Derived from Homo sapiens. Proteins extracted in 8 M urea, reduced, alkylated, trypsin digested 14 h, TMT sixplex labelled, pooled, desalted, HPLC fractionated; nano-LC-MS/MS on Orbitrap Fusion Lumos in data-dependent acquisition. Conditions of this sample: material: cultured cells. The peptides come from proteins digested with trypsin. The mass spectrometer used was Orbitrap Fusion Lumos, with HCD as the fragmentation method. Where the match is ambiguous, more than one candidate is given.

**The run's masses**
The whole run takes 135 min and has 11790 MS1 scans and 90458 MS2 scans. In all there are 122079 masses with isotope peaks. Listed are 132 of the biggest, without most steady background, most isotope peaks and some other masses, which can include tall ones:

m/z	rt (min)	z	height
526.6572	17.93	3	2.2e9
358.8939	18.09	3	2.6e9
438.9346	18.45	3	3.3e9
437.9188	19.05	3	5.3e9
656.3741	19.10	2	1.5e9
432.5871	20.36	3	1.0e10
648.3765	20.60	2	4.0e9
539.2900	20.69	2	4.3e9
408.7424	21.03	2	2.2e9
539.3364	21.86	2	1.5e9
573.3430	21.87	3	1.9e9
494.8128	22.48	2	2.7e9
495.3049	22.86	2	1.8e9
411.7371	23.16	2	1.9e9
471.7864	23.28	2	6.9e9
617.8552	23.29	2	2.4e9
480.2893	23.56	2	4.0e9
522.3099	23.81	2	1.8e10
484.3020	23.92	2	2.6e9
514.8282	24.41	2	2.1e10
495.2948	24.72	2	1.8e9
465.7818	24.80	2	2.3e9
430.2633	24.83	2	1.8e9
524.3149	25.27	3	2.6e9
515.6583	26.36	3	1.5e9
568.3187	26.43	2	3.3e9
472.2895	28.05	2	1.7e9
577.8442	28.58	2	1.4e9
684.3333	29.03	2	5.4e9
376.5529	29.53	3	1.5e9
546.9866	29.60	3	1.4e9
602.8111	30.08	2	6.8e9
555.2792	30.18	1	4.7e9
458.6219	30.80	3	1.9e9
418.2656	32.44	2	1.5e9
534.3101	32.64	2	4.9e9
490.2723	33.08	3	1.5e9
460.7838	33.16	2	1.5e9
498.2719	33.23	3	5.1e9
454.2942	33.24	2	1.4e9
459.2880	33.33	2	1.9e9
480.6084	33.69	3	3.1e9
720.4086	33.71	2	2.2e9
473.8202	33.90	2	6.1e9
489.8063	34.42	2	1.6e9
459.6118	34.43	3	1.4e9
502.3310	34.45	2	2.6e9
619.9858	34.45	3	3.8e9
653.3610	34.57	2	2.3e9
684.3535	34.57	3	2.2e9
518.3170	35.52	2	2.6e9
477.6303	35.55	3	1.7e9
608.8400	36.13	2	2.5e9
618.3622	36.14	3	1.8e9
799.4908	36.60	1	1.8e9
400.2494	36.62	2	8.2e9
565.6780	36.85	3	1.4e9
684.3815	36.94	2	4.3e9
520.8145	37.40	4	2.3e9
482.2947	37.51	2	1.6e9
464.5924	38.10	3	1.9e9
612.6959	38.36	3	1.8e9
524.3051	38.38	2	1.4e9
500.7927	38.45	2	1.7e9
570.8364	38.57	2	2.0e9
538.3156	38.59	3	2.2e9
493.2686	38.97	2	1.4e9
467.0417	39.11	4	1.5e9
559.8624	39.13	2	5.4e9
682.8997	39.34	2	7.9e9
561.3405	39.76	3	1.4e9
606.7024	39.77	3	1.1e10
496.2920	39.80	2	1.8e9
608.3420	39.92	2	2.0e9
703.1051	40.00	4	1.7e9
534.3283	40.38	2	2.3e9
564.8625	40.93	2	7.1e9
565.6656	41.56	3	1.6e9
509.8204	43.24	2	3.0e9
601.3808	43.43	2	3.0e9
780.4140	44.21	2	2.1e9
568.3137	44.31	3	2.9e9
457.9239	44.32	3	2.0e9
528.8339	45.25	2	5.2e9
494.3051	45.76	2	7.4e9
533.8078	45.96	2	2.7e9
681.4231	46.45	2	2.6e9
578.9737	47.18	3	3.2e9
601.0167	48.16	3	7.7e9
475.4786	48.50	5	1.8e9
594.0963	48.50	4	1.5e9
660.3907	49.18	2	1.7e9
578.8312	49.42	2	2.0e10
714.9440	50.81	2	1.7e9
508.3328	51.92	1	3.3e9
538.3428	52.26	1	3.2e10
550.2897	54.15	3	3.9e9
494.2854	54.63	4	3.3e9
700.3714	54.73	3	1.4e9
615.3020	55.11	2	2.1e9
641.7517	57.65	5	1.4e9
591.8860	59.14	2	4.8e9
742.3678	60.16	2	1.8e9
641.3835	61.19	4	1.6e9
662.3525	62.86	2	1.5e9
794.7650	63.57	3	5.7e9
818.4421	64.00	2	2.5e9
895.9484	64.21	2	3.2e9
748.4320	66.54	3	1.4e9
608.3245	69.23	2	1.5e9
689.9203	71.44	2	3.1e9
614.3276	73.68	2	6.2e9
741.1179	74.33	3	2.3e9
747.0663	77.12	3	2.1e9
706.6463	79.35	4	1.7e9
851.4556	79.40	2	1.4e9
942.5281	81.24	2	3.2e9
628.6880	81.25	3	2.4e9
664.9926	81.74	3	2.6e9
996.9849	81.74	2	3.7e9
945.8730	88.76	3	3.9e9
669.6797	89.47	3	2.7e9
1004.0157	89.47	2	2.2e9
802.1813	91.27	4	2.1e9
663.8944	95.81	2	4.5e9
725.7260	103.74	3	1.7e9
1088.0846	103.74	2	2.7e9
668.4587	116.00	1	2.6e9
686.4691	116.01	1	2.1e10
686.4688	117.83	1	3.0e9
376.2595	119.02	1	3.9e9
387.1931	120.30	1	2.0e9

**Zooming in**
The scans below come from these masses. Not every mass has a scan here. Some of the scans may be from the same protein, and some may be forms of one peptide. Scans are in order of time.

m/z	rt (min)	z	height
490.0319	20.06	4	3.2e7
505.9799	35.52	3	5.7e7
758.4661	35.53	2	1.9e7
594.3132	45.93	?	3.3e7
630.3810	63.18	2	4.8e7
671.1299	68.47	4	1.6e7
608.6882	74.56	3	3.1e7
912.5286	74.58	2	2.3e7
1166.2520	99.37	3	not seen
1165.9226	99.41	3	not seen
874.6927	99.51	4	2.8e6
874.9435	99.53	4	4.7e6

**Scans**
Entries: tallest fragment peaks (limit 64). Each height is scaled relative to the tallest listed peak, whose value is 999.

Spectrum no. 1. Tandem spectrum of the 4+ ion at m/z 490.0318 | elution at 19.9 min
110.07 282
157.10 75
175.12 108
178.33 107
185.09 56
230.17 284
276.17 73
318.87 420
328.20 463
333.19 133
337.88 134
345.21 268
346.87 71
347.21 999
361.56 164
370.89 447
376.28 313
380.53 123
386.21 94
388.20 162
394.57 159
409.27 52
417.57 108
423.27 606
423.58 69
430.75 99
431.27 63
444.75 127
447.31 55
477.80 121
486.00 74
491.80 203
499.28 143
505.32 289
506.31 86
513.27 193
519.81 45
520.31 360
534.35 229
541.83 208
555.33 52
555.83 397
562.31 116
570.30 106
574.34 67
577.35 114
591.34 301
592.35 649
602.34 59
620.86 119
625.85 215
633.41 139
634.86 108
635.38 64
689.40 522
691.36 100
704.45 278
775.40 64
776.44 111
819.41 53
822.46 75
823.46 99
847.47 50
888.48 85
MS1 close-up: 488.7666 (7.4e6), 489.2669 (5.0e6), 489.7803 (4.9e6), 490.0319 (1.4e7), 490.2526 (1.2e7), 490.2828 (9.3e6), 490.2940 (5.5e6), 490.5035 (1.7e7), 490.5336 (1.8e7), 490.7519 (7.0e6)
Labelled peaks: y1 +K(tmt) (376.28), y2 +E (505.32), y3 +S (592.35), y4 +P (689.40), y4(2+) (345.21), y5 +S (776.44), y6 +A (847.47), b5(2+) (423.27), b6(2+) +H (491.80), b6(3+) (328.20), b7(2+) +G (520.31), b7(3+) (347.21), b8(2+) +A (555.83), b8(3+) (370.89), b9(2+) +A (591.34), b9(3+) (394.57), b10(2+) +S (634.86), b10(3+) (423.58), y3-18 (574.34), b10-18(2+) (625.85), int. SP-28 (157.10), int. SP (185.09), Imm-H (110.07), intact tag (230.17)
Candidates, best first:
* (tmt)-GSK(tmt)GGHGAASPSEK(tmt), confident

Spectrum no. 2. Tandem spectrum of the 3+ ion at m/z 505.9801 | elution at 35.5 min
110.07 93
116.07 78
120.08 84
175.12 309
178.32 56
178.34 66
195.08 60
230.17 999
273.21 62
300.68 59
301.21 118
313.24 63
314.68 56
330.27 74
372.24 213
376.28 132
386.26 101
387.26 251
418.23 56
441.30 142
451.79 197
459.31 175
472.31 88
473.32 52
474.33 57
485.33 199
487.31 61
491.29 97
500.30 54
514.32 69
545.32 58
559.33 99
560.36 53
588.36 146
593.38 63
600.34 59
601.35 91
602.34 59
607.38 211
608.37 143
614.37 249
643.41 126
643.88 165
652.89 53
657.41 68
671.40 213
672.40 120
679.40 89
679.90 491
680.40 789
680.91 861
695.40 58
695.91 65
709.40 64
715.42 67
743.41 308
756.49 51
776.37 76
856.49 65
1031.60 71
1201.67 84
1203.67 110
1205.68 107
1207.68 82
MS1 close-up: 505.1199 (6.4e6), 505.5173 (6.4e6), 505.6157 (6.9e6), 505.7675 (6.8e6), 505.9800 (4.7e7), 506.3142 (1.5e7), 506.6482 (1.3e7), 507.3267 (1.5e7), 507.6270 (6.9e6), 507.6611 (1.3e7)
Labelled peaks: y1 +R (175.12), y4(2+) +IK(tmt)Q (387.26), y5(2+) +E (451.79), y6 +E (1031.60), y8(2+) +AI (608.37), b1 +(tmt)-A (301.21), b2 +A (372.24), b3 +I (485.33), b4 +E (614.37), b5 +E (743.41), b6 +I (856.49), b7(2+) +K(tmt) (607.38), y3-17 (643.41), y4-17 (756.49), a1 (273.21), a5 (715.42), precursor-17(3+) (500.30), intact tag (230.17)
Candidates, best first:
* (tmt)-AAIEEIK(tmt)QR, confident

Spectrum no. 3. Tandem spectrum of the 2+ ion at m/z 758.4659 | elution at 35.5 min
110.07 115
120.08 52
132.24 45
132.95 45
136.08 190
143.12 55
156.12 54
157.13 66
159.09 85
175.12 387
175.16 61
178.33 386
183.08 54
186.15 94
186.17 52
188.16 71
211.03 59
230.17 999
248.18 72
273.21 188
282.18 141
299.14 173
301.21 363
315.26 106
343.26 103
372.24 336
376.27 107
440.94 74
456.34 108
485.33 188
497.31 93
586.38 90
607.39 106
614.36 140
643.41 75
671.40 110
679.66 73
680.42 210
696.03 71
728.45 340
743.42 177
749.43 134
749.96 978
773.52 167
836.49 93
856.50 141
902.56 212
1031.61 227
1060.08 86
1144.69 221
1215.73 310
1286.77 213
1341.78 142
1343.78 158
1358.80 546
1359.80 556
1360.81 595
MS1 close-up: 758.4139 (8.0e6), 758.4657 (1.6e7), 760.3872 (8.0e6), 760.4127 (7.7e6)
Same neutral mass as scan 2, in a different charge state and at about the same time. The peaks in common include that scan's b1, b2, b3, b5, b6, b7(2+), y1 and y6.
Labelled peaks: y1 +R (175.12), y4 +IK(tmt)Q (773.52), y5 +E (902.56), y6 +E (1031.61), y7 +I (1144.69), y8 +A (1215.73), b1 +(tmt)-A (301.21), b2 +A (372.24), b3 +I (485.33), b5 +EE (743.42), b6 +I (856.50), b7(2+) +K(tmt) (607.39), y3-17 (643.41), a1 (273.21), precursor-17(2+) (749.96), int. EIK(tmt)Q (728.45), intact tag (230.17)
Candidates, best first:
* (tmt)-AAIEEIK(tmt)QR, confident

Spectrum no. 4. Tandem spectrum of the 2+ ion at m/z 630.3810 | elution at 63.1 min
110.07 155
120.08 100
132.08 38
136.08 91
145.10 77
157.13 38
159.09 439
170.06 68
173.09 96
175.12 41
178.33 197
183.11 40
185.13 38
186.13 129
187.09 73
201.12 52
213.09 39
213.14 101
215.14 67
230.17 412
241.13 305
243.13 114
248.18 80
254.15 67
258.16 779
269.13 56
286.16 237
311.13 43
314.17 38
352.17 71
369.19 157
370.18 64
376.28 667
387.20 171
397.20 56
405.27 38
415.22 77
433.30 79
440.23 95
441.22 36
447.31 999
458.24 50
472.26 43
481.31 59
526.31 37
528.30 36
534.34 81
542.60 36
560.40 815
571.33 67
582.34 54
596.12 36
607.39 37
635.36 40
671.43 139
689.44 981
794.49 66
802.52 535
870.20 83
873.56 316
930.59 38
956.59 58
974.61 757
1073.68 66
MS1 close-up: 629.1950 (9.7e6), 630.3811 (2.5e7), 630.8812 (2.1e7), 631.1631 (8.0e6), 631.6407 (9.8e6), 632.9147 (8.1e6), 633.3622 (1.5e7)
Labelled peaks: y1 +K(tmt) (376.28), y2 +A (447.31), y3 +L (560.40), y4 +E (689.44), y5 +L (802.52), y6 +A (873.56), y7 +T (974.61), y8 +V (1073.68), b2 +WV (286.16), b3 +T (387.20), b4 +A (458.24), b5 +L (571.33), y4-18 (671.43), y7-18 (956.59), b3-18 (369.19), b4-18 (440.23), a2 (258.16), int. TA-28 (145.10), int. AL-28 (157.13), int. TA (173.09), int. VT-18 (183.11), int. AL (185.13), int. VT (201.12), int. LE-28 (215.14), int. LE (243.13), int. ALE (314.17), int. TALE (415.22), Imm-W (159.09), intact tag (230.17)
Candidates, best first:
* WVTALELAK(tmt), confident

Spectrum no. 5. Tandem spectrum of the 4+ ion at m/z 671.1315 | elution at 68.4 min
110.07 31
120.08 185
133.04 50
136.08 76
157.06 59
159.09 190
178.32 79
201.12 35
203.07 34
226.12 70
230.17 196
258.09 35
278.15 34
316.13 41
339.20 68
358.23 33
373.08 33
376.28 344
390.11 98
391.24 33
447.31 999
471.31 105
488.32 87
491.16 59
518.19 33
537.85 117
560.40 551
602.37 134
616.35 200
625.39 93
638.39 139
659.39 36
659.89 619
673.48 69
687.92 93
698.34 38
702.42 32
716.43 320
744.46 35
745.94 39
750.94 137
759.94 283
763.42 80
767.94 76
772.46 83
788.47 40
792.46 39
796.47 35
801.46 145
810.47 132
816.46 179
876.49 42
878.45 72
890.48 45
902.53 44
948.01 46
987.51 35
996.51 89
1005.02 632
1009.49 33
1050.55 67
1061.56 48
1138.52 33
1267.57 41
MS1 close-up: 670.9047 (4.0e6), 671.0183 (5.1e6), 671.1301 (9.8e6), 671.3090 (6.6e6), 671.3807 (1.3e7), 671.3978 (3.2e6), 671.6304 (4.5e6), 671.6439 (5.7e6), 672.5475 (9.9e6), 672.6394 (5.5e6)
Labelled peaks: y1 +K(tmt) (376.28), y2 +A (447.31), y3 +I (560.40), y4 +L (673.48), b5(2+) (488.32), b6(2+) +V (537.85), b7(2+) +E (602.37), b8(2+) +D (659.89), b9(2+) +L (716.43), b10(2+) +S (759.94), b11(2+) +T (810.47), b12(2+) +C(cam) (890.48), b14(2+) +ND (1005.02), b15(2+) +L (1061.56), b10-18(2+) (750.94), b11-18(2+) (801.46), b14-17(2+) (996.51), int. LS (201.12), int. C(cam)ND (390.11), int. TC(cam)ND (491.16), Imm-C(cam) (133.04), intact tag (230.17)
Candidates, best first:
* (tmt)-TLSSK(tmt)VEDLSTC(cam)NDLIAK(tmt), confident
Further peaks fit a co-eluting peptide: (tmt)-AGLPGFYDPC(cam)VGEEK(tmt)NLK(tmt), charge 4, m/z 671.12; its peaks: b2 (358.23), b3 (471.31), b5 (625.39), b6 (772.46), b8 (1050.55)

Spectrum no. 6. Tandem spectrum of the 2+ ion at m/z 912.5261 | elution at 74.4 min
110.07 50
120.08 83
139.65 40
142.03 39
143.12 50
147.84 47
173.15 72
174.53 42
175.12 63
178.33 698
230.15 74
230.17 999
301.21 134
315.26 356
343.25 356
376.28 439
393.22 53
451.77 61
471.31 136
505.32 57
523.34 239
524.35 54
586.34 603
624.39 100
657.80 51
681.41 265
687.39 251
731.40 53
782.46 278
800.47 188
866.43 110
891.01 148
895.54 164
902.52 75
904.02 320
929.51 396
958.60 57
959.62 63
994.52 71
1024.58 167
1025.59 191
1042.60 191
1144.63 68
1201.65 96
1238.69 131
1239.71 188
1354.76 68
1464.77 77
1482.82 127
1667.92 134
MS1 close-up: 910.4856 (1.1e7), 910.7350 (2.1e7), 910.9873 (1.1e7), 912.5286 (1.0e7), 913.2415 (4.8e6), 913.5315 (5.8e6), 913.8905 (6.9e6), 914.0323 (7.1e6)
Labelled peaks: y1 +K(tmt) (376.28), y2 +F (523.34), y3 +T (624.39), y4 +G (681.41), y5 +T (782.46), y6 +I (895.54), y7 +E (1024.58), b1 +(tmt)-I (343.25), b2 +Q (471.31), b3 +D (586.34), b4 +T (687.39), b5 +I (800.47), b6 +E (929.51), b7 +I (1042.60), y11-17 (1464.77), a1 (315.26), precursor-17(2+) (904.02), Imm-F (120.08), intact tag (230.17), y7 isotope (1025.59)
Candidates, best first:
* (tmt)-IQDTIEITGTFK(tmt), confident

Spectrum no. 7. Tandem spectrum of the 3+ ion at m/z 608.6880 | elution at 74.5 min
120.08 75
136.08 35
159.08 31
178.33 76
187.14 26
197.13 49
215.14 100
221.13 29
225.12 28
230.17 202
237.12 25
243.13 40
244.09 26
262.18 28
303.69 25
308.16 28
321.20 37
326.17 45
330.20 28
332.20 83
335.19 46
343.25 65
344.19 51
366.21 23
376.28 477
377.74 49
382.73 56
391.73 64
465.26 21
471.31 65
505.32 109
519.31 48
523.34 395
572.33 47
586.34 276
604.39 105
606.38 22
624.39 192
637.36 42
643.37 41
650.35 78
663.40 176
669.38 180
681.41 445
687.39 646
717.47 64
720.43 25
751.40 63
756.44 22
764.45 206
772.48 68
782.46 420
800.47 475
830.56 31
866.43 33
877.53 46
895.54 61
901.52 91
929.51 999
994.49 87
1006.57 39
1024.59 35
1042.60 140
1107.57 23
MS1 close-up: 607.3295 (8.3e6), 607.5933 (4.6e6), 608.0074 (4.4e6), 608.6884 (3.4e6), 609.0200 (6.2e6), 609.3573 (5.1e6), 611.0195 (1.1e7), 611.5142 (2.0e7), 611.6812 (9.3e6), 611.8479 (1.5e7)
The same neutral mass as scan 6, at another charge and at about the same time. Recurring here: that scan's b7, y1, y2, y3, y4, y5, y6 and y7.
Labelled peaks: y1 +K(tmt) (376.28), y2 +F (523.34), y2(2+) (262.18), y3 +T (624.39), y4 +G (681.41), y5 +T (782.46), y5(2+) (391.73), y6 +I (895.54), y7 +E (1024.59), b1 +(tmt)-I (343.25), b2 +Q (471.31), b3 +D (586.34), b4 +T (687.39), b5 +I (800.47), b6 +E (929.51), b7 +I (1042.60), y3-18 (606.38), y3-18(2+) (303.69), y4-18 (663.40), y4-18(2+) (332.20), y5-18 (764.45), y5-18(2+) (382.73), y6-18 (877.53), y7-18 (1006.57), b4-18 (669.38), a5 (772.48), a6 (901.52), int. TG (159.08), int. TI-28 (187.14), int. TI-18 (197.13), int. TI (215.14), int. IE-18 (225.12), int. IE (243.13), int. QD (244.09), Imm-F (120.08), intact tag (230.17)
Candidates, best first:
* (tmt)-IQDTIEITGTFK(tmt), confident

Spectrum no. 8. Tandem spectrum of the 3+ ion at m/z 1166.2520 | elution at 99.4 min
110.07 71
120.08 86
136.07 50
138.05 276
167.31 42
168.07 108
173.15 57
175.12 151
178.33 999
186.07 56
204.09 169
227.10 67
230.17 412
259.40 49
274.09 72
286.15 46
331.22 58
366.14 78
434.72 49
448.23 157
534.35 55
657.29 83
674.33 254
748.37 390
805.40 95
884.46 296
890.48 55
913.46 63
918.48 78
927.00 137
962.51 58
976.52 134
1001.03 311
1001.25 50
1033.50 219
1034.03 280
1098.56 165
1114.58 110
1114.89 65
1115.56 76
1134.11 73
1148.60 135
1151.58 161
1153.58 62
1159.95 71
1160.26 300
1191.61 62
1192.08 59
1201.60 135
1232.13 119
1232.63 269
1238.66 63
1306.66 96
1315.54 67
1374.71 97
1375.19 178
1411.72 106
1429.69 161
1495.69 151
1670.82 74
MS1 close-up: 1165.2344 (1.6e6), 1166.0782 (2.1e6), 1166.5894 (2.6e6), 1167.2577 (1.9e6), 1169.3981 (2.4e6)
Labelled peaks: y1 +R (175.12), y3 +SW (448.23), y5 +PE (674.33), y7 +PI (884.46), y10 +STE (1201.60), y12 +EV (1429.69), y15(2+) +K(tmt)VD (1001.03), y19(2+) (1232.13), y22(2+) +GID (1374.71), b1 +(tmt)-T (331.22), b5 (748.37), b6 +G (805.40), b7 +I (918.48), b8 +D (1033.50), b12 (1495.69), b13(2+) +K(tmt) (927.00), b14(2+) +V (976.52), b15(2+) +D (1034.03), b16(2+) +E (1098.56), b18(2+) +VS (1191.61), b20(2+) +TE (1306.66), b22(2+) +PI (1411.72), y5-17 (657.29), a7 (890.48), precursor-17(3+) (1160.26), int. EP (227.10), Imm-F (120.08), intact tag (230.17), y19(2+) isotope (1232.63)
Candidates, best first:
* (tmt)-TSNTDGIDSFLDK(tmt)VDEVSTEPIPESWR picked at isotope +1, confident

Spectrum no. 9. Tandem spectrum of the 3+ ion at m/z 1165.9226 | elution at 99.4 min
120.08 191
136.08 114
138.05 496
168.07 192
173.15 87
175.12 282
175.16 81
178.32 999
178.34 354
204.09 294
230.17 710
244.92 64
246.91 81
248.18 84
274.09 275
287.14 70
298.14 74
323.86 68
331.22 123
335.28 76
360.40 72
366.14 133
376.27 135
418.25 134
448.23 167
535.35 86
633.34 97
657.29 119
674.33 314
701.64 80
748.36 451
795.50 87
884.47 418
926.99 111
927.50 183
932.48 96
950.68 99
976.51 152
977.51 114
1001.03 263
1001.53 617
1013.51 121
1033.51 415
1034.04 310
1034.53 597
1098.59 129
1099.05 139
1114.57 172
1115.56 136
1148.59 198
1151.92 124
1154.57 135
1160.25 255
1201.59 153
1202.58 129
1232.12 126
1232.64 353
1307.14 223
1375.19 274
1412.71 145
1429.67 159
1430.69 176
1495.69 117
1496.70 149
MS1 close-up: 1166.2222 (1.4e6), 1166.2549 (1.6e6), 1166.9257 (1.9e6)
Labelled peaks: y1 +R (175.12), y3 +SW (448.23), y5 +PE (674.33), y7 +PI (884.47), y8 +E (1013.51), y9 +T (1114.57), y10 +S (1201.59), y12 +EV (1429.67), y15(2+) +K(tmt)VD (1001.03), y19(2+) (1232.12), b1 +(tmt)-T (331.22), b2 +S (418.25), b4 +NT (633.34), b5 +D (748.36), b8 +GID (1033.51), b12 (1495.69), b13(2+) +K(tmt) (926.99), b14(2+) +V (976.51), b15(2+) +D (1034.04), y5-17 (657.29), precursor-17(3+) (1160.25), Imm-F (120.08), intact tag (230.17), b13(2+) isotope (927.50), y15(2+) isotope (1001.53), y19(2+) isotope (1232.64), b12 isotope (1496.70)
Candidates, best first:
* (tmt)-TSNTDGIDSFLDK(tmt)VDEVSTEPIPESWR, confident

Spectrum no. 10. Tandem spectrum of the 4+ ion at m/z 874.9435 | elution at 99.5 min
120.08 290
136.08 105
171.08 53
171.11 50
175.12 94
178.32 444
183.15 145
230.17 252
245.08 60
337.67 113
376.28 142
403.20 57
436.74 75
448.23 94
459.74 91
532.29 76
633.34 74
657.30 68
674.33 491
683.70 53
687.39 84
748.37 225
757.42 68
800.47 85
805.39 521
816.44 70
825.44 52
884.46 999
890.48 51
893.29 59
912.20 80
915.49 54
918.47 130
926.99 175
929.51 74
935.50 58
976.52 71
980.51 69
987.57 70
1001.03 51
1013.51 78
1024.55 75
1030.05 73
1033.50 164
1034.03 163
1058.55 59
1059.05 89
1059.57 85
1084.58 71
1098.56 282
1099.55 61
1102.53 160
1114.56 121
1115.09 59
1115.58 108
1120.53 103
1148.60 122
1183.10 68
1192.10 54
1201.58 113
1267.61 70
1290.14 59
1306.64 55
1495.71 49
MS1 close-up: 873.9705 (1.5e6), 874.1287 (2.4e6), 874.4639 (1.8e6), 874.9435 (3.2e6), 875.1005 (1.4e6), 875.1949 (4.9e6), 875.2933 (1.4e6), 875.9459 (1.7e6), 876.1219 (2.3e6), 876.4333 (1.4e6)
Labelled peaks: y1 +R (175.12), y3 +SW (448.23), y5 +PE (674.33), y5(2+) (337.67), y7 +PI (884.46), y8 +E (1013.51), y9 +T (1114.56), y10 +S (1201.58), y15(2+) (1001.03), y16(2+) +D (1058.55), y17(2+) +L (1115.09), b3 +(tmt)-TSN (532.29), b4 +T (633.34), b5 +D (748.37), b6 +G (805.39), b7 +I (918.47), b8 +D (1033.50), b9 +S (1120.53), b10 +F (1267.61), b12 +LD (1495.71), b13(2+) +K(tmt) (926.99), b14(2+) +V (976.52), b15(2+) +D (1034.03), b16(2+) +E (1098.56), b20(2+) (1306.64), y5-17 (657.30), b9-18 (1102.53), b18-17(2+) (1183.10), a7 (890.48), int. GI (171.11), int. DE (245.08), int. DK(tmt)VD (687.39), Imm-F (120.08), intact tag (230.17), y16(2+) isotope (1059.05)
Candidates, best first:
* (tmt)-TSNTDGIDSFLDK(tmt)VDEVSTEPIPESWR picked at isotope +1, confident

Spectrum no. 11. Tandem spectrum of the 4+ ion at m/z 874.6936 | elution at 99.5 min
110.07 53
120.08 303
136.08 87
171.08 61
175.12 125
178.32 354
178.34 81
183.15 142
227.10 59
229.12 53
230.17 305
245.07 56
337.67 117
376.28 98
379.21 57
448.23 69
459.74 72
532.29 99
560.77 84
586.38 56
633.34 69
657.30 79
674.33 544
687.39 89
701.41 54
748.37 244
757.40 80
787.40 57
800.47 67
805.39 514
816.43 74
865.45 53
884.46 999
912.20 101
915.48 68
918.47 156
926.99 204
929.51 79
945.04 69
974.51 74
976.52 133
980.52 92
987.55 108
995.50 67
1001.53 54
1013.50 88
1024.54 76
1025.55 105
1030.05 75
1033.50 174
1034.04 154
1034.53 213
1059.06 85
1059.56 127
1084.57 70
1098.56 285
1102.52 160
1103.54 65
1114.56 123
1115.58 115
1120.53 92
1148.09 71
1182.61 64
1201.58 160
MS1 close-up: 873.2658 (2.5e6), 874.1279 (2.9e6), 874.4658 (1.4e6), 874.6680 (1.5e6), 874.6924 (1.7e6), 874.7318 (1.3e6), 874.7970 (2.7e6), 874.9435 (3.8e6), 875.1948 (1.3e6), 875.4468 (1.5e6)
Same neutral mass as scan 9, in a different charge state and at about the same time. Shared peaks include scan 9's b15(2+), y1, y3, y5, y7, y8, y9 and y10.
Labelled peaks: y1 +R (175.12), y3 +SW (448.23), y5 +PE (674.33), y5(2+) (337.67), y7 +PI (884.46), y8 +E (1013.50), y9 +T (1114.56), y10 +S (1201.58), b3 +(tmt)-TSN (532.29), b4 +T (633.34), b5 +D (748.37), b6 +G (805.39), b7 +I (918.47), b8 +D (1033.50), b9 +S (1120.53), b13(2+) (926.99), b14(2+) +V (976.52), b15(2+) +D (1034.04), b16(2+) +E (1098.56), b17(2+) +V (1148.09), y5-17 (657.30), y8-18 (995.50), b9-18 (1102.52), b18-18(2+) (1182.61), int. EP (227.10), int. ID (229.12), int. LDK(tmt) (586.38), int. DK(tmt)VD (687.39), int. K(tmt)VDE (701.41), Imm-F (120.08), intact tag (230.17), b15(2+) isotope (1034.53)
Candidates, best first:
* (tmt)-TSNTDGIDSFLDK(tmt)VDEVSTEPIPESWR, confident

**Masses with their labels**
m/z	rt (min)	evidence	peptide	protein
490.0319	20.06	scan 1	(tmt)-GSK(tmt)GGHGAASPSEK(tmt)	CKAP4
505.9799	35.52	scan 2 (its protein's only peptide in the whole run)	(tmt)-AAIEEIK(tmt)QR	NOL12 (rests on one peptide)
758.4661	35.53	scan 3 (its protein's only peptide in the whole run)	(tmt)-AAIEEIK(tmt)QR	NOL12 (rests on one peptide)
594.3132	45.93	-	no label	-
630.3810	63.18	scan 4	WVTALELAK(tmt)	OSBP
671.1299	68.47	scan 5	(tmt)-TLSSK(tmt)VEDLSTC(cam)NDLIAK(tmt)	OSBP
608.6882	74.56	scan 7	(tmt)-IQDTIEITGTFK(tmt)	SLC27A2
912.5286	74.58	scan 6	(tmt)-IQDTIEITGTFK(tmt)	SLC27A2
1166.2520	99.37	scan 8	(tmt)-TSNTDGIDSFLDK(tmt)VDEVSTEPIPESWR picked at isotope +1	SLC27A2
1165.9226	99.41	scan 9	(tmt)-TSNTDGIDSFLDK(tmt)VDEVSTEPIPESWR	SLC27A2
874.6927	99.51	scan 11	(tmt)-TSNTDGIDSFLDK(tmt)VDEVSTEPIPESWR	SLC27A2
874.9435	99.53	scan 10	(tmt)-TSNTDGIDSFLDK(tmt)VDEVSTEPIPESWR picked at isotope +1	SLC27A2

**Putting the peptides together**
- Scans 4 and 5: 2 peptides of Oxysterol-binding protein 1 (OSBP, P22059). These scans cover residues 172-180 and 213-230 of its 807 residues.
- Scans 6, 7, 8, 9, 10 and 11: 2 peptides of Long-chain fatty acid transport protein 2 (SLC27A2, O14975). These scans cover residues 185-211 and 561-572 of its 620 residues.